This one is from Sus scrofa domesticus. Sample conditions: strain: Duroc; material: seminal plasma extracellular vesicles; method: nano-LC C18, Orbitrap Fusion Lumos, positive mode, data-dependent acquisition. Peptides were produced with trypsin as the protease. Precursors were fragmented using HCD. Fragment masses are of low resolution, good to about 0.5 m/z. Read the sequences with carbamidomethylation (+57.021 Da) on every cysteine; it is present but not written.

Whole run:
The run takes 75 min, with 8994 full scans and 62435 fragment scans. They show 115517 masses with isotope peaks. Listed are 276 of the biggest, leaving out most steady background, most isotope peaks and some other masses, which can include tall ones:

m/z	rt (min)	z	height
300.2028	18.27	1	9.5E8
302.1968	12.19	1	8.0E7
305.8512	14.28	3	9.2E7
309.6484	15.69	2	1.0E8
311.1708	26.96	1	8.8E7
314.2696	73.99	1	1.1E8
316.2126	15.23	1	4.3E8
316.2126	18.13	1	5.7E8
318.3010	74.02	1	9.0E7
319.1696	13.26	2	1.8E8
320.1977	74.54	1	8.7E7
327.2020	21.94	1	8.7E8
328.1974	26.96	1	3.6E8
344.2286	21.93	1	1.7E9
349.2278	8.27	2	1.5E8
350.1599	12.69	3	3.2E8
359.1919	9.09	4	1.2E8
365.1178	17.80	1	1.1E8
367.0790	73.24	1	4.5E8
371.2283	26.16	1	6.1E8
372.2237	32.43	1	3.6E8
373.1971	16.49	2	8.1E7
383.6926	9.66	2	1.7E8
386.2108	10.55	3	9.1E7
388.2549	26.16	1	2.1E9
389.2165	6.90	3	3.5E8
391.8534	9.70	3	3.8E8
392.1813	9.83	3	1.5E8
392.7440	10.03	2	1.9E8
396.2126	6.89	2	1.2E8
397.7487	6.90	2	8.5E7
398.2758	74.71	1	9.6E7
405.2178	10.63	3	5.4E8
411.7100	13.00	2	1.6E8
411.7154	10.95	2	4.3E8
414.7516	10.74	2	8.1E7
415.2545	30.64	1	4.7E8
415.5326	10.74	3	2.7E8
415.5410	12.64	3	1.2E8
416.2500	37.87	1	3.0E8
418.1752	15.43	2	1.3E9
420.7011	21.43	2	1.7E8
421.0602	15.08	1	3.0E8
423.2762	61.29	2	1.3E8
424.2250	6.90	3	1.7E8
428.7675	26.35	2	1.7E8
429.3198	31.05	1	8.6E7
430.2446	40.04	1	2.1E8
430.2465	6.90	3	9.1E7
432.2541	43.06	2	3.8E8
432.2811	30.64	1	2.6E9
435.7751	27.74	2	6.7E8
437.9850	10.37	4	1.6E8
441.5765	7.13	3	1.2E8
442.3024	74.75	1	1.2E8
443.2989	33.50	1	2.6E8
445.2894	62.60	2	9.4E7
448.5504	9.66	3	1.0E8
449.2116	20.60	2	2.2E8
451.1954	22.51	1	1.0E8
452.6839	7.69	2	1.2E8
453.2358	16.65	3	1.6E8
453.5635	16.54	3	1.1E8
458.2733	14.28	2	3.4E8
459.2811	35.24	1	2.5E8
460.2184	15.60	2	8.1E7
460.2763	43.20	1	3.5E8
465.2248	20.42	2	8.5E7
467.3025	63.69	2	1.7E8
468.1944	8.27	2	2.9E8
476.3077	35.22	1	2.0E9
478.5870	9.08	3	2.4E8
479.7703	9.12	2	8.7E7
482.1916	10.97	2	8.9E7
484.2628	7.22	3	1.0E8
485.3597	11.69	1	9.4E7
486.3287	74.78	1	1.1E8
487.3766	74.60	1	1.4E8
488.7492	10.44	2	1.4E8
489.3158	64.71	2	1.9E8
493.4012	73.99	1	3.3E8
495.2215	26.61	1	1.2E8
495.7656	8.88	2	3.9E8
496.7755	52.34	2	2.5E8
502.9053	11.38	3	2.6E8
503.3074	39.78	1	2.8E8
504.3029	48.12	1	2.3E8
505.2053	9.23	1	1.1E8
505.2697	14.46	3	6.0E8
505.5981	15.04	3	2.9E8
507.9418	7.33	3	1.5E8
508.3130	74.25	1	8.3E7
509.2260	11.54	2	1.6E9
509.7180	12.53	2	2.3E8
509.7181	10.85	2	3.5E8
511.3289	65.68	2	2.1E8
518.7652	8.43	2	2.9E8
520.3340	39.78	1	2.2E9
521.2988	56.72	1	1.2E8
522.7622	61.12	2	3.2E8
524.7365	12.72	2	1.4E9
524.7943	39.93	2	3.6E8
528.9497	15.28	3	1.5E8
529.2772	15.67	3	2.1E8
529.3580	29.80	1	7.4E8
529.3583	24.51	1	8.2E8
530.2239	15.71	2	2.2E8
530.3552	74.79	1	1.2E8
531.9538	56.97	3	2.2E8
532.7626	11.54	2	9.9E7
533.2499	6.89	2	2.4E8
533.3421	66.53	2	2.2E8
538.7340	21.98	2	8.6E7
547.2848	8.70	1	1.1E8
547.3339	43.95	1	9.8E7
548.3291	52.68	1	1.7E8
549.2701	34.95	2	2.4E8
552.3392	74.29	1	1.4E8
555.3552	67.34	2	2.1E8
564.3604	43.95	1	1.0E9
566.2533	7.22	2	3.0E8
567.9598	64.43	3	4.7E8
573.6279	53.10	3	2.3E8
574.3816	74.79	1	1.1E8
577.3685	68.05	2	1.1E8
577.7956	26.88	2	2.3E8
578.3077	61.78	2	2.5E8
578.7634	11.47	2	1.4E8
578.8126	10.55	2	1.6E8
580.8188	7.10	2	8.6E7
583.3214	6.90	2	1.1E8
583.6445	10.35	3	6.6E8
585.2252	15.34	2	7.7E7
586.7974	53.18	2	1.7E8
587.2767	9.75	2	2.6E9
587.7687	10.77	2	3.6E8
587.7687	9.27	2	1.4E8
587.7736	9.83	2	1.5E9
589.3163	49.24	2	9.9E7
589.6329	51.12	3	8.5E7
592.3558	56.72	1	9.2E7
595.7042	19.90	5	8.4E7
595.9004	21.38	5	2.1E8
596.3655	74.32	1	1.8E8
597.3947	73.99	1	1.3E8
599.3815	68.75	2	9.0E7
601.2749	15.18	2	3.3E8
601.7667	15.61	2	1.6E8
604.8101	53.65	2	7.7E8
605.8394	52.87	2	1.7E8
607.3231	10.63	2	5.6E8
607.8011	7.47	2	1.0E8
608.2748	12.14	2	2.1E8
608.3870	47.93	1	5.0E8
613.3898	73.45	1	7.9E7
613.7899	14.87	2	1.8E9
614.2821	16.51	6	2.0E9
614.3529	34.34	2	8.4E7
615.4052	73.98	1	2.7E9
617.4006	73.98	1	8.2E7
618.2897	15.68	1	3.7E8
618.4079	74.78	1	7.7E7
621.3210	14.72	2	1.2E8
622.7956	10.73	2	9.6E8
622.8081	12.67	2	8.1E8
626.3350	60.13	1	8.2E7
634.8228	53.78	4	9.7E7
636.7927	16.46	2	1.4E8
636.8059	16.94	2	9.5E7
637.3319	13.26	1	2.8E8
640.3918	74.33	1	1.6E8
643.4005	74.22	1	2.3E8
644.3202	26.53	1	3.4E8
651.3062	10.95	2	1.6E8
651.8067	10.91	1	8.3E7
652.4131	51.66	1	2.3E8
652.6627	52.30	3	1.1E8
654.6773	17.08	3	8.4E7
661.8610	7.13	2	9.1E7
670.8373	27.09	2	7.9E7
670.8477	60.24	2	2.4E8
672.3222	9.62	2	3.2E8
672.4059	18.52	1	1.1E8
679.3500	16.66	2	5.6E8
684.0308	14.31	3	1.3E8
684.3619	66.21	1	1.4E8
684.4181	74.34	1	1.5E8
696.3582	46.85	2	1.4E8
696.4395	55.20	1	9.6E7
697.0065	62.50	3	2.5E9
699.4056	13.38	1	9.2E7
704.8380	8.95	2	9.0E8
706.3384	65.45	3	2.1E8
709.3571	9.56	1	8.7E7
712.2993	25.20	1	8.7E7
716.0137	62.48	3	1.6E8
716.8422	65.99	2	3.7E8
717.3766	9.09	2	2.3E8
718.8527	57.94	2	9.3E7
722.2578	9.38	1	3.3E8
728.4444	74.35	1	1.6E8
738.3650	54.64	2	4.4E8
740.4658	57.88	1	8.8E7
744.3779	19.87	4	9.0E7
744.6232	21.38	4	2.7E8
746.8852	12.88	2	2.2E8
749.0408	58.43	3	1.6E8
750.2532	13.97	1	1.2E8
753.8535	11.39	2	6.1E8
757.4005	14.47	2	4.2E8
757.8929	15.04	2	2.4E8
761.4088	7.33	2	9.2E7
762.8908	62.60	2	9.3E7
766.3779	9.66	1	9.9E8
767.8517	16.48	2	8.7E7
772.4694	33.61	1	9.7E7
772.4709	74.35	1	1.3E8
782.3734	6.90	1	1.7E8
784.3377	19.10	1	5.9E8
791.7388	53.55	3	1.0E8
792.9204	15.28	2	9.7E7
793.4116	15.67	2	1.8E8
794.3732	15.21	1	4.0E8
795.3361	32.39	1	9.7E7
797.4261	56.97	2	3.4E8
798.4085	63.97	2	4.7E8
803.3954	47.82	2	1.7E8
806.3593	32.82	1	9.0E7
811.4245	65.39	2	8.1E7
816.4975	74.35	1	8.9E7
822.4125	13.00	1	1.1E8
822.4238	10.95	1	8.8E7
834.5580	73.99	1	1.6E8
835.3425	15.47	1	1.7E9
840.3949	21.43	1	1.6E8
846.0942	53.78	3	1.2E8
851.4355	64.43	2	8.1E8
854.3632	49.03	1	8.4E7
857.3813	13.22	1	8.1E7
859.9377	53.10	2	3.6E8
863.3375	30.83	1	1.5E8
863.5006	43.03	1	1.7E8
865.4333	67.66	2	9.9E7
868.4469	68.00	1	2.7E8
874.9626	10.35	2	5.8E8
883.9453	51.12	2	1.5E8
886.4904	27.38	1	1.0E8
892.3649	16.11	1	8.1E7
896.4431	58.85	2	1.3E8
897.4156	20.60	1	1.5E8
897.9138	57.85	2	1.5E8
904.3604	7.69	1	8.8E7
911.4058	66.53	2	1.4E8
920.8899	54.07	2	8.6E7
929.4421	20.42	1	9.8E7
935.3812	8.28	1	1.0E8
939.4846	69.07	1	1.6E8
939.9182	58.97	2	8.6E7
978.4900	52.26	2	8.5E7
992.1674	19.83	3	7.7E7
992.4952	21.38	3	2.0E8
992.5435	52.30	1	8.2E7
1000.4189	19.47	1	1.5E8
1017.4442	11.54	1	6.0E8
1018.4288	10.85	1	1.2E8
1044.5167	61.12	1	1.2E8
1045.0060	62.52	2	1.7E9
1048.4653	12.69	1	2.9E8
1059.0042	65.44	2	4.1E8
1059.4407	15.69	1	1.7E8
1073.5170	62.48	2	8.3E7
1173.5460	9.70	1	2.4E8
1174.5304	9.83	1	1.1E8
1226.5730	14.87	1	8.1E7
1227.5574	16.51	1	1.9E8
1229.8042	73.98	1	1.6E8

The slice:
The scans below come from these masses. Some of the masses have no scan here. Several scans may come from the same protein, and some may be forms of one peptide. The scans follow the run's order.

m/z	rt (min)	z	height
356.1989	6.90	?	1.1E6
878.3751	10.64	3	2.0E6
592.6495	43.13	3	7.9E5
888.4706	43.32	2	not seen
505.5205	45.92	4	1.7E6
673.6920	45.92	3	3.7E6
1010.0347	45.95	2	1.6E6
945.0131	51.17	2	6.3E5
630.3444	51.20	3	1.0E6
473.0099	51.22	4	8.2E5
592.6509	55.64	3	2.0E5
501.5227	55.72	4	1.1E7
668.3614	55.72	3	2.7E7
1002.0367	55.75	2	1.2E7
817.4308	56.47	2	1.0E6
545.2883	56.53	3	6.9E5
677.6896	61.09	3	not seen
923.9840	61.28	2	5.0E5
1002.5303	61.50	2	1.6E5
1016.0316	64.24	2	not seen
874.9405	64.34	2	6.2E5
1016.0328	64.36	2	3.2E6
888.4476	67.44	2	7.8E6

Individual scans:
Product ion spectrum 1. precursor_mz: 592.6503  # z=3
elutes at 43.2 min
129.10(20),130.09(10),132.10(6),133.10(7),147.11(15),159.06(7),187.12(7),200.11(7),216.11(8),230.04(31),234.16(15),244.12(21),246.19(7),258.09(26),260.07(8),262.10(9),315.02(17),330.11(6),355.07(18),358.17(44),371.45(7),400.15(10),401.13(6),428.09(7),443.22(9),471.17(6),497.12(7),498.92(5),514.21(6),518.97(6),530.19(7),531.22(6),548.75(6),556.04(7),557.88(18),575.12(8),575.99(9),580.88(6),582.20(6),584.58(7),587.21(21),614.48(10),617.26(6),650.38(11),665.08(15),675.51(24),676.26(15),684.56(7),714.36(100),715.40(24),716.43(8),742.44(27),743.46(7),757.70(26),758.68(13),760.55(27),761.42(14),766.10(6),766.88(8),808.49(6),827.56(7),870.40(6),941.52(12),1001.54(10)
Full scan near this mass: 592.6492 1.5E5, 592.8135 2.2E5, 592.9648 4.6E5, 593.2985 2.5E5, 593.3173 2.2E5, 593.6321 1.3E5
Match: CTWTILMKPDQKVR - confident
From: Major seminal plasma glycoprotein PSP-II (P35496)
Marked peaks: 133.10 -> a1 | 159.06 -> imm. W | 234.16 -> a2 | 244.12 -> b2-H2O | 262.10 -> b2 | 614.48 -> y10(2+) | 665.08 -> y11(2+) | 742.44 -> y6 | 743.46 -> y6 isotope | 808.49 -> y13(2+) | 870.40 -> y7 | 1001.54 -> y8

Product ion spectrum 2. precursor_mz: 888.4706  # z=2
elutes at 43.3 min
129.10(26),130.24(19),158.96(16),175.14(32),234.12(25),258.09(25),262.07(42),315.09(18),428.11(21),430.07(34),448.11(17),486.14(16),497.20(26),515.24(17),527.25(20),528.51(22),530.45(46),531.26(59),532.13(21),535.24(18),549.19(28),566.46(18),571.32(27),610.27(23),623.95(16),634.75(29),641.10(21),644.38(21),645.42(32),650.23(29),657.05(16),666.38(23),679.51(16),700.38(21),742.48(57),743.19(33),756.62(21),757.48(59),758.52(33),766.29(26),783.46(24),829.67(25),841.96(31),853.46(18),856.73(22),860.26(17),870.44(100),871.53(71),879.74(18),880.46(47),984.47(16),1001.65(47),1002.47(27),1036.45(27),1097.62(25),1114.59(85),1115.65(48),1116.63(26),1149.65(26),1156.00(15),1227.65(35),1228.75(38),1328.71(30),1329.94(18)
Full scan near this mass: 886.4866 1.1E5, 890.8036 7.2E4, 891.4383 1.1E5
Same neutral mass as scan 1, at another charge and at about the same time. Shared peaks include that scan's b2, y6, y7 and y8.
Match: CTWTILMKPDQKVR - confident
From: Major seminal plasma glycoprotein PSP-II (P35496)
Marked peaks: 158.96 -> imm. W | 175.14 -> y1 | 234.12 -> a2 | 262.07 -> b2 | 430.07 -> b3-H2O | 448.11 -> b3 | 530.45 -> y4 | 531.26 -> b4-H2O | 532.13 -> b4-H2O isotope | 549.19 -> b4 | 566.46 -> b9(2+) | 623.95 -> b10(2+) | 644.38 -> b5-H2O | 645.42 -> y5 | 742.48 -> y6 | 757.48 -> b6-H2O | 758.52 -> b6-H2O isotope | 853.46 -> y7-NH3 | 870.44 -> y7 | 871.53 -> y7 isotope | 879.74 -> parent-H2O(2+) | 984.47 -> y8-NH3 | 1001.65 -> y8 | 1002.47 -> y8 isotope | 1097.62 -> y9-NH3 | 1114.59 -> y9 | 1115.65 -> y9 isotope | 1227.65 -> y10 | 1328.71 -> y11

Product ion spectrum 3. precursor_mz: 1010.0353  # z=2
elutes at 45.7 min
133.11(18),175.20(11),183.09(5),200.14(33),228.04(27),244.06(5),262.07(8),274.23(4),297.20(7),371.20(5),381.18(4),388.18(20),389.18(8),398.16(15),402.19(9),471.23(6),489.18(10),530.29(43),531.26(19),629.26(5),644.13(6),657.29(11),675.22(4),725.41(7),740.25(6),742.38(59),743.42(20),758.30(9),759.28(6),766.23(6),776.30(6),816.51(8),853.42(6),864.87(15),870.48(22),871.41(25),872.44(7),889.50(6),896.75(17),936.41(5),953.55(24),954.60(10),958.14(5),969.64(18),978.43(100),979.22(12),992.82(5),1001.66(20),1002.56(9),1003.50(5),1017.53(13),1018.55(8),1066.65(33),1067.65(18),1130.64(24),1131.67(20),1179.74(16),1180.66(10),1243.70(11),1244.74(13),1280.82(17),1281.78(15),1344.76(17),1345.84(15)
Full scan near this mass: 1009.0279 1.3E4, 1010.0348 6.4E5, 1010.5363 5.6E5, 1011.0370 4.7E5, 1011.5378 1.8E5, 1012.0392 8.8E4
Against scan 2, this peptide measures about 243.13 Da heavier. The peaks in common include scan 2's y1, y4, y6 and y7.
Match: NLCTWTILM(+15.99)KPDQKVR - confident
From: Major seminal plasma glycoprotein PSP-II (P35496)
Marked peaks: 175.20 -> y1 | 200.14 -> a2 | 228.04 -> b2 | 274.23 -> y2 | 371.20 -> b3-NH3 | 388.18 -> b3 | 389.18 -> b3 isotope | 402.19 -> y3 | 471.23 -> b4-H2O | 489.18 -> b4 | 530.29 -> y4 | 531.26 -> y4 isotope | 657.29 -> b5-H2O | 675.22 -> b5 | 725.41 -> y6-NH3 | 742.38 -> y6 | 743.42 -> y6 isotope | 758.30 -> b6-H2O | 776.30 -> b6 | 816.51 -> y13(2+) | 853.42 -> y7-NH3 | 870.48 -> y7 | 871.41 -> b7-H2O | 889.50 -> b7 | 896.75 -> y14(2+) | 1017.53 -> y8 | 1018.55 -> y8 isotope | 1130.64 -> y9 | 1131.67 -> y9 isotope | 1243.70 -> y10 | 1344.76 -> y11 | 1345.84 -> y11 isotope

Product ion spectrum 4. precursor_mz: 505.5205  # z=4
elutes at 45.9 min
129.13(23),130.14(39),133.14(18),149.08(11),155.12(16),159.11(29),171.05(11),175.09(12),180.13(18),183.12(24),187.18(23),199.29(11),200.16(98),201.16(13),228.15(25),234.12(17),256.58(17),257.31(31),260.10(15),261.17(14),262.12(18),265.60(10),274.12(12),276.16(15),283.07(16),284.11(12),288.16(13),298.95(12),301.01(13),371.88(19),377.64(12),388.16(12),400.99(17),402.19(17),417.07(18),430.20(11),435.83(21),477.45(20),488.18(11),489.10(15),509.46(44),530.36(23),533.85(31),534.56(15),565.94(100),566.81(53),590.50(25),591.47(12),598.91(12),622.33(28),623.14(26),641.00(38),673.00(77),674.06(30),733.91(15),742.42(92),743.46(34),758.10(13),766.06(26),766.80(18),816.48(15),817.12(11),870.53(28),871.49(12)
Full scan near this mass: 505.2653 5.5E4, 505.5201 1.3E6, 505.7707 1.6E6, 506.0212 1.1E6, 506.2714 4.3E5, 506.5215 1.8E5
The same neutral mass as scan 3, in a different charge state and at about the same time. Recurring here: that scan's b3, b4, y1, y2, y4, y6, y7 and y13(2+).
Match: NLCTWTILM(+15.99)KPDQKVR - confident
From: Major seminal plasma glycoprotein PSP-II (P35496)
Marked peaks: 159.11 -> imm. W | 175.09 -> y1 | 200.16 -> a2 | 228.15 -> b2 | 274.12 -> y2 | 388.16 -> b3 | 489.10 -> b4 | 509.46 -> y8(2+) | 530.36 -> y4 | 565.94 -> y9(2+) | 622.33 -> y10(2+) | 673.00 -> y11(2+) | 742.42 -> y6 | 743.46 -> y6 isotope | 766.06 -> y12(2+) | 816.48 -> y13(2+) | 870.53 -> y7 | 871.49 -> y7 isotope

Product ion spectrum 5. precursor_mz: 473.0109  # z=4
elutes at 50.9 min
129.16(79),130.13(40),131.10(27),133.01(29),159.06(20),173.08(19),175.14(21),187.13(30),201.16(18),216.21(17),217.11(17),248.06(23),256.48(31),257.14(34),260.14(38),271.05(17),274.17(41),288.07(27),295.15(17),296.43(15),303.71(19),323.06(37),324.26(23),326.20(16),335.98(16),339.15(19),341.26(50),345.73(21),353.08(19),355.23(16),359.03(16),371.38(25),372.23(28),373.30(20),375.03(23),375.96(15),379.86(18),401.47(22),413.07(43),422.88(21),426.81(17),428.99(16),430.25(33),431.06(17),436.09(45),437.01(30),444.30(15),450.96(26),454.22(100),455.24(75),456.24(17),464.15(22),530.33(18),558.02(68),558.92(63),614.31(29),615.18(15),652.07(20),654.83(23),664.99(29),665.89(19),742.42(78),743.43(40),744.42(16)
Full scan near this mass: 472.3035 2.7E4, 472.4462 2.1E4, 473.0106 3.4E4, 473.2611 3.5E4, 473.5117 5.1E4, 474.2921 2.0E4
Against scan 1, this peptide measures about 113.09 Da heavier. Recurring here: scan 1's y6 and y11(2+). Moved by the same mass: that scan's b2 to 375.03 (b3 here).
Match: LCTWTILMKPDQKVR - confident
From: Major seminal plasma glycoprotein PSP-II (P35496)
Marked peaks: 159.06 -> imm. W | 175.14 -> y1 | 274.17 -> y2 or b2 | 375.03 -> b3 | 436.09 -> y7(2+) | 530.33 -> y4 | 558.02 -> y9(2+) | 664.99 -> y11(2+) | 742.42 -> y6 | 743.43 -> y6 isotope

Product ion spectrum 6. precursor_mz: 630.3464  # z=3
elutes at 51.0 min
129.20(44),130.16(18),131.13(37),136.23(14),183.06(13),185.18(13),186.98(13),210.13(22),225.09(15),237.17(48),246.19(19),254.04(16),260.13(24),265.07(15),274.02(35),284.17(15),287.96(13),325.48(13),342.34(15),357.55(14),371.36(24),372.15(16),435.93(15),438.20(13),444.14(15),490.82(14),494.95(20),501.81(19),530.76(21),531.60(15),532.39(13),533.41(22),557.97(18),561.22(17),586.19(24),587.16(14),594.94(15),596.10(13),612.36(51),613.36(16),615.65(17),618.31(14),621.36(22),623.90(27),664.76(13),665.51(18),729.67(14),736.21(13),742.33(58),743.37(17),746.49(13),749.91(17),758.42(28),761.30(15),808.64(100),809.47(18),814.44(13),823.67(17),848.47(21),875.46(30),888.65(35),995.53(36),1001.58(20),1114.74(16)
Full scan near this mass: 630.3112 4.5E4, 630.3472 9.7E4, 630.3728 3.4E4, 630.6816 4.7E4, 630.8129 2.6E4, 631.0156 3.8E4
Same neutral mass as scan 5, at another charge and at about the same time. Recurring here: scan 5's y6, y9(2+) and y11(2+).
Match: LCTWTILMKPDQKVR - confident
From: Major seminal plasma glycoprotein PSP-II (P35496)
Marked peaks: 246.19 -> a2 | 274.02 -> y2 or b2 | 435.93 -> y7(2+) or b7-H2O(2+) | 557.97 -> y9(2+) | 561.22 -> b4 | 664.76 -> y11(2+) | 742.33 -> y6 | 743.37 -> y6 isotope | 808.64 -> y13(2+) or b13(2+) | 888.65 -> y14(2+) | 1001.58 -> y8 | 1114.74 -> y9

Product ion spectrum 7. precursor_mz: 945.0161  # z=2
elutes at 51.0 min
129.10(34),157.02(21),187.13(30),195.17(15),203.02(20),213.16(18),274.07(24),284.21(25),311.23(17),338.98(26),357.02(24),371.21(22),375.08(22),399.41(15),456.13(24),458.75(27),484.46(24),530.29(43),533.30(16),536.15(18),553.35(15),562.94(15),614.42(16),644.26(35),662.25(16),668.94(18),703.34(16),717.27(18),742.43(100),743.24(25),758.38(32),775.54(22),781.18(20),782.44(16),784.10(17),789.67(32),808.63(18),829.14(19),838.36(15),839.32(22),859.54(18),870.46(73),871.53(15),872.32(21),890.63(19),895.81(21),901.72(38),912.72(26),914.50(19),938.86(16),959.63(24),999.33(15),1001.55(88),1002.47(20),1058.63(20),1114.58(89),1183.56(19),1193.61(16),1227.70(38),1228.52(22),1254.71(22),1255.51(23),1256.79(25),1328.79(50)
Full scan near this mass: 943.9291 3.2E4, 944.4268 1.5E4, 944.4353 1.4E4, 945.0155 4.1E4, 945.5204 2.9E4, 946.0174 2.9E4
Same neutral mass as scan 6, in a different charge state and at about the same time. The peaks in common include that scan's y6, y8 and y9.
Match: LCTWTILMKPDQKVR - confident
From: Major seminal plasma glycoprotein PSP-II (P35496)
Marked peaks: 157.02 -> y1-H2O | 274.07 -> b2 or y2 | 357.02 -> b3-H2O | 375.08 -> b3 | 530.29 -> y4 | 533.30 -> a4 | 644.26 -> b5-H2O | 662.25 -> b5 | 742.43 -> y6 | 743.24 -> y6 isotope | 758.38 -> y12(2+) | 808.63 -> y13(2+) or b13(2+) | 870.46 -> y7 | 871.53 -> y7 isotope | 1001.55 -> y8 | 1002.47 -> y8 isotope | 1114.58 -> y9 | 1227.70 -> y10 | 1228.52 -> y10 isotope | 1328.79 -> y11

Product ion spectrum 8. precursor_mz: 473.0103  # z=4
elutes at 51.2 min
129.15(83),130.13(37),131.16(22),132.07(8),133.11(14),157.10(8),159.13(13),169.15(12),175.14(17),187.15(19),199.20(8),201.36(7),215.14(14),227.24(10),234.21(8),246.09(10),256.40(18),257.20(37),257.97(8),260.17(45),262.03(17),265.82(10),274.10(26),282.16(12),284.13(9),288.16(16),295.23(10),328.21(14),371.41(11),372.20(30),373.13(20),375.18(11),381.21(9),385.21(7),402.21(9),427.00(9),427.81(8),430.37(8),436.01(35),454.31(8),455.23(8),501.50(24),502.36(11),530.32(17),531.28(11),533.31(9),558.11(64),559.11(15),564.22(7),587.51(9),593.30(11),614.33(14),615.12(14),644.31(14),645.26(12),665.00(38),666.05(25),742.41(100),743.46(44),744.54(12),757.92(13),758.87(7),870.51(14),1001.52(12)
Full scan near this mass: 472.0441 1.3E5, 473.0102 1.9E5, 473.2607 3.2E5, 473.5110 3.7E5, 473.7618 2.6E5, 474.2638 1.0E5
The same precursor as scan 5 and at about the same time. The peaks in common include scan 5's b3, y1, y4, y6, y7(2+), y9(2+) and y11(2+).
Match: LCTWTILMKPDQKVR - confident
From: Major seminal plasma glycoprotein PSP-II (P35496)
Marked peaks: 157.10 -> y1-H2O | 159.13 -> imm. W | 175.14 -> y1 | 246.09 -> a2 | 265.82 -> y4(2+) | 274.10 -> b2 or y2 | 372.20 -> y9(3+) or y6(2+) | 375.18 -> b3 | 385.21 -> y3-NH3 | 402.21 -> y3 | 436.01 -> y7(2+) | 501.50 -> y8(2+) or b8-H2O(2+) | 530.32 -> y4 | 558.11 -> y9(2+) | 644.31 -> b5-H2O | 665.00 -> y11(2+) | 742.41 -> y6 | 743.46 -> y6 isotope | 757.92 -> y12(2+) | 870.51 -> y7 | 1001.52 -> y8

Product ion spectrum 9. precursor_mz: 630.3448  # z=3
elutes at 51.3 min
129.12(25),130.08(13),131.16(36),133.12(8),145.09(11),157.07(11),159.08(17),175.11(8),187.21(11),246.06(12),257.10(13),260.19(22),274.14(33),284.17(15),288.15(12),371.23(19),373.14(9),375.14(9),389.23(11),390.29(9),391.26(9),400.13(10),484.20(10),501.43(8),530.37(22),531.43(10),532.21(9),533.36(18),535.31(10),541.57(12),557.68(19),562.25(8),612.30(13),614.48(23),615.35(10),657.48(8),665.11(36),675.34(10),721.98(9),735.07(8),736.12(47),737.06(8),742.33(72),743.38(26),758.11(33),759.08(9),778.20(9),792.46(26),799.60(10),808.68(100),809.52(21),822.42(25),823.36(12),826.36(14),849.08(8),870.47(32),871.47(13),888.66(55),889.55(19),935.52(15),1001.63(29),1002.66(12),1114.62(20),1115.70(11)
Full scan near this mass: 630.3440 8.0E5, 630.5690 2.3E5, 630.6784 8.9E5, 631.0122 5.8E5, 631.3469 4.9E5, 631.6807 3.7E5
The same neutral mass as scan 8, in a different charge state and at about the same time. Shared peaks include scan 8's b3, y1, y4, y6, y7, y8, y11(2+) and y12(2+).
Match: LCTWTILMKPDQKVR - confident
From: Major seminal plasma glycoprotein PSP-II (P35496)
Marked peaks: 157.07 -> y1-H2O | 159.08 -> imm. W | 175.11 -> y1 | 246.06 -> a2 | 274.14 -> y2 or b2 | 375.14 -> b3 | 501.43 -> y8(2+) or b8-H2O(2+) | 530.37 -> y4 | 531.43 -> y4 isotope | 665.11 -> y11(2+) | 742.33 -> y6 | 743.38 -> y6 isotope | 758.11 -> y12(2+) | 799.60 -> b13-H2O(2+) or y13-H2O(2+) | 808.68 -> y13(2+) or b13(2+) | 849.08 -> b14-H2O(2+) | 870.47 -> y7 | 871.47 -> y7 isotope | 888.66 -> y14(2+) | 1001.63 -> y8 | 1002.66 -> y8 isotope | 1114.62 -> y9 | 1115.70 -> y9 isotope

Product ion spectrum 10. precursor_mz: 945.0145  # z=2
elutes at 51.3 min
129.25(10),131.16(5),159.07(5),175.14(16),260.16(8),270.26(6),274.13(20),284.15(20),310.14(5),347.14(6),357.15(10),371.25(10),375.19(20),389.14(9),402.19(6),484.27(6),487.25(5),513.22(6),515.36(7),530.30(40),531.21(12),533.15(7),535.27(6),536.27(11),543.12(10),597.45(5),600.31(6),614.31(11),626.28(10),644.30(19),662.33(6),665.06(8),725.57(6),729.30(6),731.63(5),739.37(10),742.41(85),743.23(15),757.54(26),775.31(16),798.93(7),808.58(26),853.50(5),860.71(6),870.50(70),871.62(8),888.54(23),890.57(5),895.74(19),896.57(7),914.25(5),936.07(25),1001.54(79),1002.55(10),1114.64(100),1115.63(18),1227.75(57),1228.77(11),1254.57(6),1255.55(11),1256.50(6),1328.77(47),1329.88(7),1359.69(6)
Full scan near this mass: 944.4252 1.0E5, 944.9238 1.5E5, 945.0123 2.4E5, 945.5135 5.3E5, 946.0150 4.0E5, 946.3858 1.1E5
Same neutral mass as scan 5, in a different charge state and at about the same time. Recurring here: scan 5's b3, y1, y4, y6 and y11(2+).
Match: LCTWTILMKPDQKVR - confident
From: Major seminal plasma glycoprotein PSP-II (P35496)
Marked peaks: 159.07 -> imm. W | 175.14 -> y1 | 274.13 -> b2 or y2 | 347.14 -> a3 | 357.15 -> b3-H2O | 375.19 -> b3 | 402.19 -> y3 | 513.22 -> y4-NH3 | 530.30 -> y4 | 531.21 -> y4 isotope | 533.15 -> a4 | 543.12 -> b4-H2O | 644.30 -> b5-H2O | 662.33 -> b5 | 665.06 -> y11(2+) | 742.41 -> y6 | 743.23 -> y6 isotope | 775.31 -> b6 | 808.58 -> y13(2+) or b13(2+) | 853.50 -> y7-NH3 | 870.50 -> y7 | 871.62 -> y7 isotope | 888.54 -> b7 or y14(2+) | 936.07 -> parent-H2O(2+) | 1001.54 -> y8 | 1002.55 -> y8 isotope | 1114.64 -> y9 | 1115.63 -> y9 isotope | 1227.75 -> y10 | 1228.77 -> y10 isotope | 1328.77 -> y11 | 1329.88 -> y11 isotope | 1359.69 -> b11

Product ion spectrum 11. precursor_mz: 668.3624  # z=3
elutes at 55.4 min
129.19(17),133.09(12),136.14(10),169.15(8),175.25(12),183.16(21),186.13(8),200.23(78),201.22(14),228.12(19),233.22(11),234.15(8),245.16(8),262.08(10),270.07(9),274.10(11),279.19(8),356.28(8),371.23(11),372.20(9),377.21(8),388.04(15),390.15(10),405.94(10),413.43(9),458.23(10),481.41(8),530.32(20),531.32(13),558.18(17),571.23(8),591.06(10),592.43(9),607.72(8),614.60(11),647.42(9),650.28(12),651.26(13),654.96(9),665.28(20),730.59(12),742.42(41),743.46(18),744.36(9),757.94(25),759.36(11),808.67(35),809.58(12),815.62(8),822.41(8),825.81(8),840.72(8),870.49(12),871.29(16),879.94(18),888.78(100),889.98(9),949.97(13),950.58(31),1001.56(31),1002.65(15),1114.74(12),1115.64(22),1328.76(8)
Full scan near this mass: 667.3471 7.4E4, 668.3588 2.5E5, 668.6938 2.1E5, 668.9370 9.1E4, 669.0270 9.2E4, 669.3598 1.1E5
Relative to scan 4, this peptide measures about 15.99 Da lighter. Recurring here: that scan's b2, b3, y1, y2, y4, y6 and y7. Moved by the same mass, divided by the ion's charge: scan 4's y10(2+) to 614.60, y11(2+) to 665.28, y12(2+) to 757.94, y13(2+) to 808.67.
Match: NLCTWTILMKPDQKVR - confident
From: Major seminal plasma glycoprotein PSP-II (P35496)
Marked peaks: 175.25 -> y1 | 200.23 -> a2 | 228.12 -> b2 | 245.16 -> b4(2+) | 274.10 -> y2 | 388.04 -> b3 | 530.32 -> y4 | 558.18 -> y9(2+) or b9-H2O(2+) | 614.60 -> y10(2+) | 665.28 -> y11(2+) | 742.42 -> y6 | 743.46 -> y6 isotope | 757.94 -> y12(2+) | 759.36 -> b6-NH3 | 808.67 -> y13(2+) | 870.49 -> y7 | 888.78 -> y14(2+) | 1001.56 -> y8 | 1002.65 -> y8 isotope | 1114.74 -> y9 | 1328.76 -> y11

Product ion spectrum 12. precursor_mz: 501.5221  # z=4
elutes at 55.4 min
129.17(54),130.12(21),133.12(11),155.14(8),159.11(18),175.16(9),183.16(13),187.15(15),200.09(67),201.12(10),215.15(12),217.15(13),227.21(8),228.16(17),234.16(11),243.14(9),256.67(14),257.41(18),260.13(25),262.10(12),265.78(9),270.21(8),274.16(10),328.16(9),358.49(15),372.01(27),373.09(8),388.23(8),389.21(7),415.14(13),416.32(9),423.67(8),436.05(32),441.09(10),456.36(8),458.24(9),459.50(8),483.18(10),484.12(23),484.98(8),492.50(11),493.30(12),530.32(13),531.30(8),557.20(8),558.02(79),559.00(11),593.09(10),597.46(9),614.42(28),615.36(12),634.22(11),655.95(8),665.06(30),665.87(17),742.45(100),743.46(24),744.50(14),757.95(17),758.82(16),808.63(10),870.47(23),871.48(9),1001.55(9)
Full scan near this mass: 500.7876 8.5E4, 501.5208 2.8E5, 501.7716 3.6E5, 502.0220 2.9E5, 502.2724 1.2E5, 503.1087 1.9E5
The same neutral mass as scan 11, in a different charge state and at about the same time. Recurring here: scan 11's y4, y6, y7, y8, y10(2+), y11(2+), y12(2+) and y13(2+).
Match: NLCTWTILMKPDQKVR - confident
From: Major seminal plasma glycoprotein PSP-II (P35496)
Marked peaks: 159.11 -> imm. W | 175.16 -> y1 | 200.09 -> a2 | 228.16 -> b2 | 265.78 -> y4(2+) | 274.16 -> y2 | 388.23 -> b3 | 436.05 -> y7(2+) | 530.32 -> y4 | 558.02 -> y9(2+) | 614.42 -> y10(2+) | 665.06 -> y11(2+) | 742.45 -> y6 | 743.46 -> y6 isotope | 757.95 -> y12(2+) | 808.63 -> y13(2+) | 870.47 -> y7 | 1001.55 -> y8

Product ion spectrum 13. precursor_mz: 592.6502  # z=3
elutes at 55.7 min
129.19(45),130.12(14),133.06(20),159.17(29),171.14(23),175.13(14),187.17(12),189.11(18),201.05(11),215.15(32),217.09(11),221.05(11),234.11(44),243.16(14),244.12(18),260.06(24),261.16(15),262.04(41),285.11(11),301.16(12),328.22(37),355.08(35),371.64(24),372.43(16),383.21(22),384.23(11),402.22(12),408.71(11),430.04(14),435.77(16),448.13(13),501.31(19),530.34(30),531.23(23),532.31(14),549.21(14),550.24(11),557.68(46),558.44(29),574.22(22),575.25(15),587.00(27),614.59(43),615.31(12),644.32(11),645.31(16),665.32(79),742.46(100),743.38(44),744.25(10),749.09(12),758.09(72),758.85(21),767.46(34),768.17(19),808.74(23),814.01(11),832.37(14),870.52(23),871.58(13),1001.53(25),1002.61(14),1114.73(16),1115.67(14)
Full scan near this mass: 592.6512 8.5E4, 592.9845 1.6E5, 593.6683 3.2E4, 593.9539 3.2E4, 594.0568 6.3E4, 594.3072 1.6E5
Same precursor as scan 1, but 12 min later. Shared peaks include scan 1's b2, y6, y7, y8, y10(2+), y11(2+) and y13(2+).
Match: CTWTILMKPDQKVR - confident
From: Major seminal plasma glycoprotein PSP-II (P35496)
Marked peaks: 133.06 -> a1 | 159.17 -> imm. W | 175.13 -> y1 | 234.11 -> a2 | 244.12 -> b2-H2O | 262.04 -> b2 | 402.22 -> y3 | 435.77 -> y7(2+) | 448.13 -> b3 | 501.31 -> y8(2+) | 530.34 -> y4 | 549.21 -> b4 | 557.68 -> y9(2+) | 614.59 -> y10(2+) | 644.32 -> b5-H2O | 645.31 -> y5 | 665.32 -> y11(2+) | 742.46 -> y6 | 743.38 -> y6 isotope | 749.09 -> y12-H2O(2+) | 758.09 -> y12(2+) | 808.74 -> y13(2+) | 870.52 -> y7 | 871.58 -> y7 isotope | 1001.53 -> y8 | 1002.61 -> y8 isotope | 1114.73 -> y9 | 1115.67 -> y9 isotope

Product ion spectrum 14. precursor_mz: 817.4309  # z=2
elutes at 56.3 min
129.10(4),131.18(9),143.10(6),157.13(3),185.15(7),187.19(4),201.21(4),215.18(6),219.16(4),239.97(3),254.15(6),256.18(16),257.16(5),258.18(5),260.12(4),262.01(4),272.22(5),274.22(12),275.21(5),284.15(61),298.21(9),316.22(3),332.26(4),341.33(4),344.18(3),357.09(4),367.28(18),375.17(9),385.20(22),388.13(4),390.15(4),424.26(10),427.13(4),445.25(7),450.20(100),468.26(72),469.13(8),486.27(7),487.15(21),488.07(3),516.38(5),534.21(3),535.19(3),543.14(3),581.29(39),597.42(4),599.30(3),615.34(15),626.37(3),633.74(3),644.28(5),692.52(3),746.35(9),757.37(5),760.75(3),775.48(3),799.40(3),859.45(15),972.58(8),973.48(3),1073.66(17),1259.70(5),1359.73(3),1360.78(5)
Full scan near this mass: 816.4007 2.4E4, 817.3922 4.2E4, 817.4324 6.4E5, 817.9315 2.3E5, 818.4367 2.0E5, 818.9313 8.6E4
Compared with scan 8, this peptide measures about 255.16 Da lighter. Shared peaks include scan 8's b3. Shifted by that mass: that scan's y4 to 275.21 (y2 here), y6 to 487.15 (y4 here), y7 to 615.34 (y5 here), y8 to 746.35 (y6 here).
Match: LCTWTILMKPDQK - confident
From: Major seminal plasma glycoprotein PSP-II (P35496)
Marked peaks: 129.10 -> y1-H2O | 256.18 -> b2-H2O | 274.22 -> b2 | 275.21 -> y2 | 357.09 -> b3-H2O | 375.17 -> b3 | 390.15 -> y3 | 487.15 -> y4 | 488.07 -> y4 isotope | 543.14 -> b4-H2O | 597.42 -> y5-H2O | 615.34 -> y5 | 644.28 -> b5-H2O | 746.35 -> y6 | 757.37 -> b6-H2O | 775.48 -> b6 | 859.45 -> y7 | 972.58 -> y8 | 973.48 -> y8 isotope | 1073.66 -> y9 | 1259.70 -> y10 | 1359.73 -> b11 | 1360.78 -> y11

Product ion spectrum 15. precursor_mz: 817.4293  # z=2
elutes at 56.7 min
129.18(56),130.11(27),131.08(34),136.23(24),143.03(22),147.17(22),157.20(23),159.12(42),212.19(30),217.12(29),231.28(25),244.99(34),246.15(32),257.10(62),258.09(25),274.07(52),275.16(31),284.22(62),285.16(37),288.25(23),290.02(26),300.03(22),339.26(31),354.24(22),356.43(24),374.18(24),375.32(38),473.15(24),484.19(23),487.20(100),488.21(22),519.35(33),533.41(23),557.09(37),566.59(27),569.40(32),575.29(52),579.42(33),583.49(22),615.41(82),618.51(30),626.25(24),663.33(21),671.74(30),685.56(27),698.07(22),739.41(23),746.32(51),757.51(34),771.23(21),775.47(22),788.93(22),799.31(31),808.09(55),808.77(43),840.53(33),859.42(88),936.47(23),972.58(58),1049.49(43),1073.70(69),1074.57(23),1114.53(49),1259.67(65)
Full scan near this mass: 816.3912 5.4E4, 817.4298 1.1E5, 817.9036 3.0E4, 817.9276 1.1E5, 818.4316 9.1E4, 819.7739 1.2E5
Same precursor as scan 14 and at about the same time. Shared peaks include that scan's y2, y4, y5, y6, y7, y8, y9 and y10.
Match: LCTWTILMKPDQK - confident
From: Major seminal plasma glycoprotein PSP-II (P35496)
Marked peaks: 147.17 -> y1 | 159.12 -> imm. W | 257.10 -> y2-H2O | 274.07 -> b2 | 275.16 -> y2 | 374.18 -> y6(2+) | 487.20 -> y4 | 488.21 -> y4 isotope | 615.41 -> y5 | 746.32 -> y6 | 775.47 -> b6 | 808.09 -> parent-H2O(2+) | 859.42 -> y7 | 972.58 -> y8 | 1073.70 -> y9 | 1074.57 -> y9 isotope | 1259.67 -> y10

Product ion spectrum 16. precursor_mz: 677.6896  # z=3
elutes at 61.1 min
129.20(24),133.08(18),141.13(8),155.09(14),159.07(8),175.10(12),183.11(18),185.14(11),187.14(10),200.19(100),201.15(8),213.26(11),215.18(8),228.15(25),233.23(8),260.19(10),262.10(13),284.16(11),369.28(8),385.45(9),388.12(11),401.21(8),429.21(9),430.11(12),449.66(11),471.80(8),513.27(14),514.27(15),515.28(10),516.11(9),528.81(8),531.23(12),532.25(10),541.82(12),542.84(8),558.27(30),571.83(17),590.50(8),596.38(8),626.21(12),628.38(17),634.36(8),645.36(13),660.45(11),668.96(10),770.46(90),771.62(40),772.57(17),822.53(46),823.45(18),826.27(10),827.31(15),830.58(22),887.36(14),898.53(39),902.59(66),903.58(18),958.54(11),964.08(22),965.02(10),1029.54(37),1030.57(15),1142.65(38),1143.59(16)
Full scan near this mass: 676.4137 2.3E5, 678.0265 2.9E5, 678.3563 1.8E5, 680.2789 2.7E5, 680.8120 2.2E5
Against scan 11, this peptide measures about 27.98 Da heavier. Shared peaks include scan 11's b2, b3 and y1. Shifted by that mass: scan 11's y4 to 558.27, y6 to 770.46, y7 to 898.53, y8 to 1029.54, y9 to 1142.65.
Match: NLCTWTILMKPDQK(+27.99)VR - leaning
From: Major seminal plasma glycoprotein PSP-II (P35496), if the peptide is right
Marked peaks: 159.07 -> imm. W | 175.10 -> y1 | 200.19 -> a2 | 228.15 -> b2 | 388.12 -> b3 | 558.27 -> y4 | 571.83 -> y9(2+) | 628.38 -> y10(2+) | 770.46 -> y6 | 771.62 -> y6 isotope | 822.53 -> y13(2+) | 898.53 -> y7 | 902.59 -> y14(2+) | 1029.54 -> y8 | 1030.57 -> y8 isotope | 1142.65 -> y9 | 1143.59 -> y9 isotope

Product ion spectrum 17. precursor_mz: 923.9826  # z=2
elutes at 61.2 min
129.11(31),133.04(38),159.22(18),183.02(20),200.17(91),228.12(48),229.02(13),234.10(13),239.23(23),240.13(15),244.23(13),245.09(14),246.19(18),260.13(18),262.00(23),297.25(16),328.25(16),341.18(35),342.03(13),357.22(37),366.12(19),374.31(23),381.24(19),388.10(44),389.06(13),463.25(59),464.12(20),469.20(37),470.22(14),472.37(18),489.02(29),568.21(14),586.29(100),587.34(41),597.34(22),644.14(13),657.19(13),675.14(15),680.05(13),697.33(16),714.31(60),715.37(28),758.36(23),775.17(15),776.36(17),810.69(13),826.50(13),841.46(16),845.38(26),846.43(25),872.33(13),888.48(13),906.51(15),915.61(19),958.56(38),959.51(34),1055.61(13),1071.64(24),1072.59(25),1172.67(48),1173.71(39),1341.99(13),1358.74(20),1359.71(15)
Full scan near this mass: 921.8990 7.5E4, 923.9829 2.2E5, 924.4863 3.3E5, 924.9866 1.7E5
Against scan 12, this peptide measures about 156.11 Da lighter. Recurring here: that scan's b2 and b3. Moved by the same mass: scan 12's y4 to 374.31 (y3 here), y6 to 586.29 (y5 here), y7 to 714.31 (y6 here), y8 to 845.38 (y7 here).
Match: NLCTWTILMKPDQKV - confident
From: Major seminal plasma glycoprotein PSP-II (P35496)
Marked peaks: 200.17 -> a2 | 228.12 -> b2 | 246.19 -> y2 | 357.22 -> y3-NH3 | 374.31 -> y3 | 388.10 -> b3 | 389.06 -> b3 isotope | 568.21 -> y5-H2O | 586.29 -> y5 | 587.34 -> y5 isotope | 657.19 -> b5-H2O | 675.14 -> b5 | 680.05 -> y11(2+) or b11(2+) | 697.33 -> y6-NH3 | 714.31 -> y6 | 715.37 -> y6 isotope | 758.36 -> b6-H2O | 776.36 -> b6 | 810.69 -> y13(2+) | 845.38 -> y7 | 872.33 -> b7-NH3 | 958.56 -> y8 | 1071.64 -> y9 | 1172.67 -> y10 | 1173.71 -> y10 isotope | 1358.74 -> y11 | 1359.71 -> y11 isotope

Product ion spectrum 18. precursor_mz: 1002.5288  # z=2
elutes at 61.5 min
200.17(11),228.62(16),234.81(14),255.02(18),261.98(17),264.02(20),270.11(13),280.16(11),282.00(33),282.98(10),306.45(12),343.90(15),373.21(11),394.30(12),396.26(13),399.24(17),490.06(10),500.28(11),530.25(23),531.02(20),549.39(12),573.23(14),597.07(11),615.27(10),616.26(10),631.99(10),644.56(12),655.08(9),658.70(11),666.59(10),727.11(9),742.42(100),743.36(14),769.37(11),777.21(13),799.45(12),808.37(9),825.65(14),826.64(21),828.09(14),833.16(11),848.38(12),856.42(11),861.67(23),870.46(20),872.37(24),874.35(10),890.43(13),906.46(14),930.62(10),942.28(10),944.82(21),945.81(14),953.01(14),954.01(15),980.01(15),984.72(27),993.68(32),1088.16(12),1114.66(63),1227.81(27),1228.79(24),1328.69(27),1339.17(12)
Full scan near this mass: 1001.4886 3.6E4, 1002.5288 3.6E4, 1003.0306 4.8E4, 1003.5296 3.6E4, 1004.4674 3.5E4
Relative to scan 11, this peptide measures about 0.98 Da heavier. The peaks in common include that scan's y4, y6, y7, y9 and y11.
Match: N(+0.98)LCTWTILMKPDQKVR - confident
From: Major seminal plasma glycoprotein PSP-II (P35496)
Marked peaks: 490.06 -> b4 | 530.25 -> y4 | 742.42 -> y6 | 743.36 -> y6 isotope | 777.21 -> b6 | 870.46 -> y7 | 872.37 -> b7-H2O | 890.43 -> b7 | 993.68 -> parent-H2O(2+) | 1114.66 -> y9 | 1227.81 -> y10 | 1228.79 -> y10 isotope | 1328.69 -> y11

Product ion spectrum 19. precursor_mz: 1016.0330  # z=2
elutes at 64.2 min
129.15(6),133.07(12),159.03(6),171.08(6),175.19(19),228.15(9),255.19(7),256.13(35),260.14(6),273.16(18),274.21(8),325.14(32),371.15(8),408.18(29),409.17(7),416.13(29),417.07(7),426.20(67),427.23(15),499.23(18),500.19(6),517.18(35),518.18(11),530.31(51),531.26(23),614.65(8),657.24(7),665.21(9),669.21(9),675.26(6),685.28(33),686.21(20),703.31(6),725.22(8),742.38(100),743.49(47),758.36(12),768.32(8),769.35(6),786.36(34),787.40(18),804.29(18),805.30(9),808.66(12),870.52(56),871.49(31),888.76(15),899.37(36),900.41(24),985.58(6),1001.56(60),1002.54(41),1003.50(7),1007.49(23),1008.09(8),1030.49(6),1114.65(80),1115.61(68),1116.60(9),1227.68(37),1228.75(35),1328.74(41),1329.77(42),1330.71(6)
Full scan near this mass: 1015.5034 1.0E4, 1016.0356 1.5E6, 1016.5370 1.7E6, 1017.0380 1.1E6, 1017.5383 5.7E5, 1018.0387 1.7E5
Compared with scan 11, the neutral mass is about 27.99 Da heavier. Shared peaks include that scan's y8, y9, y10(2+), y11, y11(2+), y12(2+), y13(2+) and y14(2+). Moved by the same mass: that scan's b2 to 256.13, b3 to 416.13.
Match: (+27.99)-NLCTWTILMKPDQKVR - tentative
From: Major seminal plasma glycoprotein PSP-II (P35496), if the peptide is right
Marked peaks: 159.03 -> imm. W | 175.19 -> y1 | 228.15 -> a2 | 256.13 -> b2 | 274.21 -> y2 | 416.13 -> b3 | 417.07 -> b3 isotope | 499.23 -> b4-H2O | 517.18 -> b4 | 518.18 -> b4 isotope | 530.31 -> y4 | 531.26 -> y4 isotope | 614.65 -> y10(2+) | 665.21 -> y11(2+) | 675.26 -> a5 | 685.28 -> b5-H2O | 703.31 -> b5 | 742.38 -> y6 | 743.49 -> y6 isotope | 758.36 -> y12(2+) | 786.36 -> b6-H2O | 787.40 -> b6-H2O isotope | 804.29 -> b6 | 805.30 -> b6 isotope | 808.66 -> y13(2+) | 870.52 -> y7 | 871.49 -> y7 isotope | 888.76 -> y14(2+) | 899.37 -> b7-H2O | 1001.56 -> y8 | 1002.54 -> y8 isotope | 1030.49 -> b8 | 1114.65 -> y9 | 1115.61 -> y9 isotope | 1227.68 -> y10 | 1228.75 -> y10 isotope | 1328.74 -> y11 | 1329.77 -> y11 isotope

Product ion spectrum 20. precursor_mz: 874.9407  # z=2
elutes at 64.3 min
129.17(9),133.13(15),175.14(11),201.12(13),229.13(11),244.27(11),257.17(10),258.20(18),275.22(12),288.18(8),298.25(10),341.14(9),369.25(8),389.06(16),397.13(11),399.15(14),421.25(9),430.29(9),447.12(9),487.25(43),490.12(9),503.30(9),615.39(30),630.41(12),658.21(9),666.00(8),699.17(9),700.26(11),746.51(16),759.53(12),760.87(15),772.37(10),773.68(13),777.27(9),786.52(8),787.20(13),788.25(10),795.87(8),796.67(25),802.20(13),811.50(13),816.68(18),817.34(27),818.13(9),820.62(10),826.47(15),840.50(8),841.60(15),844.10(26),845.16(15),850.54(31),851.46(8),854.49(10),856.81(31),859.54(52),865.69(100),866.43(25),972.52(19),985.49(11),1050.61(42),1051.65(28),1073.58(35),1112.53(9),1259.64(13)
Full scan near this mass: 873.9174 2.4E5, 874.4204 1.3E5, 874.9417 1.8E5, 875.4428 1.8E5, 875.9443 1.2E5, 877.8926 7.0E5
Relative to scan 18, the neutral mass is about 255.18 Da lighter. Shared peaks include that scan's b4 and b6. Moved by the same mass: scan 18's y4 to 275.22 (y2 here), y6 to 487.25 (y4 here), y7 to 615.39 (y5 here), y9 to 859.54 (y7 here), y10 to 972.52 (y8 here).
Match: N(+0.98)LCTWTILMKPDQK - confident
From: Major seminal plasma glycoprotein PSP-II (P35496)
Marked peaks: 201.12 -> a2 | 229.13 -> b2 | 257.17 -> y2-H2O | 275.22 -> y2 | 389.06 -> b3 | 430.29 -> y7(2+) | 487.25 -> y4 | 490.12 -> b4 | 615.39 -> y5 | 630.41 -> y10(2+) | 658.21 -> b5-H2O | 746.51 -> y6 | 760.87 -> y12(2+) | 777.27 -> b6 | 859.54 -> y7 | 865.69 -> parent-H2O(2+) | 972.52 -> y8 | 985.49 -> b8-H2O | 1073.58 -> y9 | 1259.64 -> y10

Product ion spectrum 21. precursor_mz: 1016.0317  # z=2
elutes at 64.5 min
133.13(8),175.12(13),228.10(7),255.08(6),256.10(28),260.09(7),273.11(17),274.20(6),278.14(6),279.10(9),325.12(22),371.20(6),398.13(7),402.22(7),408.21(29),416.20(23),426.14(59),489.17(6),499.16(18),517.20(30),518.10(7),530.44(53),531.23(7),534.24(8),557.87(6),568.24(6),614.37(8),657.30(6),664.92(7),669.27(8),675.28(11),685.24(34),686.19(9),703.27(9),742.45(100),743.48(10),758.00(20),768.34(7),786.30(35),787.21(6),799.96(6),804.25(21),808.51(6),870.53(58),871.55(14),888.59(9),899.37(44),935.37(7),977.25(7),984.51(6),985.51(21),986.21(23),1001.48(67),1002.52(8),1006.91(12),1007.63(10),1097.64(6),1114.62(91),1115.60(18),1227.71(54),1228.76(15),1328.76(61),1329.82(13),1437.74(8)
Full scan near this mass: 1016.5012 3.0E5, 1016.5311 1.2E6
Against scan 11, the neutral mass is about 27.98 Da heavier. The peaks in common include scan 11's y8, y9, y10(2+), y11, y11(2+), y12(2+), y13(2+) and y14(2+). Moved by the same mass: that scan's b2 to 256.10, b3 to 416.20.
Match: (+27.99)-NLCTWTILMKPDQKVR - leaning
From: Major seminal plasma glycoprotein PSP-II (P35496), if the peptide is right
Marked peaks: 175.12 -> y1 | 228.10 -> a2 | 256.10 -> b2 | 274.20 -> y2 | 398.13 -> b3-H2O | 402.22 -> y3 | 416.20 -> b3 | 489.17 -> a4 | 499.16 -> b4-H2O | 517.20 -> b4 | 518.10 -> b4 isotope | 530.44 -> y4 | 557.87 -> y9(2+) | 614.37 -> y10(2+) | 664.92 -> y11(2+) | 675.28 -> a5 | 685.24 -> b5-H2O | 703.27 -> b5 | 742.45 -> y6 | 743.48 -> y6 isotope | 758.00 -> y12(2+) | 786.30 -> b6-H2O | 804.25 -> b6 | 808.51 -> y13(2+) | 870.53 -> y7 | 871.55 -> y7 isotope | 888.59 -> y14(2+) | 899.37 -> b7-H2O | 984.51 -> y8-NH3 | 1001.48 -> y8 | 1002.52 -> y8 isotope | 1006.91 -> parent-H2O(2+) | 1097.64 -> y9-NH3 | 1114.62 -> y9 | 1115.60 -> y9 isotope | 1227.71 -> y10 | 1228.76 -> y10 isotope | 1328.76 -> y11 | 1329.82 -> y11 isotope

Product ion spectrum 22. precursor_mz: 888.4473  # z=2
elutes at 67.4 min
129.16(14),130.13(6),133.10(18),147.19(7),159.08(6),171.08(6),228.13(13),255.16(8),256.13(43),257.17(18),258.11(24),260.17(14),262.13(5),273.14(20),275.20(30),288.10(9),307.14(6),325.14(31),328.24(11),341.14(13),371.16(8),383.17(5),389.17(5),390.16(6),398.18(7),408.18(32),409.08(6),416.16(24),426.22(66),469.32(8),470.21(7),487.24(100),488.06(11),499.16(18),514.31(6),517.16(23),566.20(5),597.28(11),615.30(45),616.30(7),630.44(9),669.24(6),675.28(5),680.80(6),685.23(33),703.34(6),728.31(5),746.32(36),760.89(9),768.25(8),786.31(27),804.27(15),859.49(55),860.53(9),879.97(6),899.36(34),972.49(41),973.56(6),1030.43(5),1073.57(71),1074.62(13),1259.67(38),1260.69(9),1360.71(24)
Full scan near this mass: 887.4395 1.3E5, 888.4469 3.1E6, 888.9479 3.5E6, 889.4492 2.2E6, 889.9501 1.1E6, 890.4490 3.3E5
Relative to scan 20, the neutral mass is about 27.01 Da heavier. Shared peaks include scan 20's y5, y6, y7, y8, y9, y10, y10(2+) and y12(2+). Moved by the same mass: that scan's b2 to 256.13, b3 to 416.16, b4 to 517.16, b6 to 804.27.
Match: (+27.99)-NLCTWTILMKPDQK - fairly confident
From: Major seminal plasma glycoprotein PSP-II (P35496)
Marked peaks: 129.16 -> y1-H2O | 147.19 -> y1 | 159.08 -> imm. W | 228.13 -> a2 | 256.13 -> b2 | 258.11 -> y2-NH3 | 275.20 -> y2 | 390.16 -> y3 | 398.18 -> b3-H2O | 416.16 -> b3 | 469.32 -> y4-H2O | 487.24 -> y4 | 488.06 -> y4 isotope | 499.16 -> b4-H2O | 517.16 -> b4 | 597.28 -> y5-H2O | 615.30 -> y5 | 616.30 -> y5 isotope | 630.44 -> y10(2+) | 675.28 -> a5 | 680.80 -> y11(2+) | 685.23 -> b5-H2O | 703.34 -> b5 | 728.31 -> y6-H2O | 746.32 -> y6 | 760.89 -> y12(2+) | 786.31 -> b6-H2O | 804.27 -> b6 | 859.49 -> y7 | 860.53 -> y7 isotope | 899.36 -> b7-H2O | 972.49 -> y8 | 973.56 -> y8 isotope | 1030.43 -> b8 | 1073.57 -> y9 | 1074.62 -> y9 isotope | 1259.67 -> y10 | 1260.69 -> y10 isotope | 1360.71 -> y11

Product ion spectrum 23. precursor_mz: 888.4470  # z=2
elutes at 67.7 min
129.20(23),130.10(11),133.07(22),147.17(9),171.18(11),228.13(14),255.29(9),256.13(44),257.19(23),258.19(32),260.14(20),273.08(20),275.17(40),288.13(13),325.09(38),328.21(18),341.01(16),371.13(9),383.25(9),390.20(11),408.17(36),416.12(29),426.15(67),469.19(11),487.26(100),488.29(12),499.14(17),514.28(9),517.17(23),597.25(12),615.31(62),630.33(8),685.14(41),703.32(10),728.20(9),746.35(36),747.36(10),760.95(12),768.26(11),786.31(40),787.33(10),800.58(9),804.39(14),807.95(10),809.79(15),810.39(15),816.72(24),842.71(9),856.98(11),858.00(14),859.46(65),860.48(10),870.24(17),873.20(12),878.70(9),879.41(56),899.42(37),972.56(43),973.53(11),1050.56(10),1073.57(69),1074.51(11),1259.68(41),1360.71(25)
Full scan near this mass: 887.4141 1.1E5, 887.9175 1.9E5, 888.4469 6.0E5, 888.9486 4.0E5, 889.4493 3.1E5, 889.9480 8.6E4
The same precursor as scan 22 and at about the same time. Shared peaks include scan 22's y6, y7, y8, y9, y10, y10(2+), y11 and y12(2+).
Match: (+27.99)-NLCTWTILMKPDQK - fairly confident
From: Major seminal plasma glycoprotein PSP-II (P35496)
Marked peaks: 147.17 -> y1 | 228.13 -> a2 | 256.13 -> b2 | 275.17 -> y2 | 390.20 -> y3 | 416.12 -> b3 | 469.19 -> y4-H2O | 487.26 -> y4 | 488.29 -> y4 isotope | 499.14 -> b4-H2O | 517.17 -> b4 | 597.25 -> y5-H2O | 615.31 -> y5 | 630.33 -> y10(2+) | 703.32 -> b5 | 746.35 -> y6 | 747.36 -> y6 isotope | 760.95 -> y12(2+) | 786.31 -> b6-H2O | 804.39 -> b6 | 859.46 -> y7 | 860.48 -> y7 isotope | 879.41 -> parent-H2O(2+) | 899.42 -> b7-H2O | 972.56 -> y8 | 973.53 -> y8 isotope | 1073.57 -> y9 | 1074.51 -> y9 isotope | 1259.68 -> y10 | 1360.71 -> y11

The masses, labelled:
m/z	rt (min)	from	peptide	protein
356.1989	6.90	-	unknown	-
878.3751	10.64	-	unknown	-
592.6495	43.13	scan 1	CTWTILMKPDQKVR	Major seminal plasma glycoprotein PSP-II (P35496)
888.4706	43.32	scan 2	CTWTILMKPDQKVR	Major seminal plasma glycoprotein PSP-II (P35496)
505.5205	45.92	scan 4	NLCTWTILM(+15.99)KPDQKVR	Major seminal plasma glycoprotein PSP-II (P35496)
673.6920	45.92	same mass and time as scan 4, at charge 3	NLCTWTILM(+15.99)KPDQKVR	Major seminal plasma glycoprotein PSP-II (P35496)
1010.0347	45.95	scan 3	NLCTWTILM(+15.99)KPDQKVR	Major seminal plasma glycoprotein PSP-II (P35496)
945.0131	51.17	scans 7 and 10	LCTWTILMKPDQKVR	Major seminal plasma glycoprotein PSP-II (P35496)
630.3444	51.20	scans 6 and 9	LCTWTILMKPDQKVR	Major seminal plasma glycoprotein PSP-II (P35496)
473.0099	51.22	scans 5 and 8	LCTWTILMKPDQKVR	Major seminal plasma glycoprotein PSP-II (P35496)
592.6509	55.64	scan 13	CTWTILMKPDQKVR	Major seminal plasma glycoprotein PSP-II (P35496)
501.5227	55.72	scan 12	NLCTWTILMKPDQKVR	Major seminal plasma glycoprotein PSP-II (P35496)
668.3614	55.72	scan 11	NLCTWTILMKPDQKVR	Major seminal plasma glycoprotein PSP-II (P35496)
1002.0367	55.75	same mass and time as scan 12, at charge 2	NLCTWTILMKPDQKVR	Major seminal plasma glycoprotein PSP-II (P35496)
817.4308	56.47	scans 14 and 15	LCTWTILMKPDQK	Major seminal plasma glycoprotein PSP-II (P35496)
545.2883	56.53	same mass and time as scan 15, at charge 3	LCTWTILMKPDQK	Major seminal plasma glycoprotein PSP-II (P35496)
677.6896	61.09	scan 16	NLCTWTILMKPDQK(+27.99)VR (uncertain)	Major seminal plasma glycoprotein PSP-II (P35496), if the peptide is right
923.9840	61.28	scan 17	NLCTWTILMKPDQKV	Major seminal plasma glycoprotein PSP-II (P35496)
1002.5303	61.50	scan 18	N(+0.98)LCTWTILMKPDQKVR	Major seminal plasma glycoprotein PSP-II (P35496)
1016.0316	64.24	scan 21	(+27.99)-NLCTWTILMKPDQKVR (uncertain)	Major seminal plasma glycoprotein PSP-II (P35496), if the peptide is right
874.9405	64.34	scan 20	N(+0.98)LCTWTILMKPDQK	Major seminal plasma glycoprotein PSP-II (P35496)
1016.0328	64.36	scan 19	(+27.99)-NLCTWTILMKPDQKVR (uncertain)	Major seminal plasma glycoprotein PSP-II (P35496), if the peptide is right
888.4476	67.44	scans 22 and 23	(+27.99)-NLCTWTILMKPDQK	Major seminal plasma glycoprotein PSP-II (P35496)

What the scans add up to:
- Scans 1, 2, 3, 4, 5, 6, 7, 8, 9, 10, 11, 12, 13, 14, 15, 17, 18, 20, 22 and 23: 6 peptides of Major seminal plasma glycoprotein PSP-II (P35496). These scans cover residues 49-64 of its 137 residues. Scans 16, 19 and 21 may belong here too.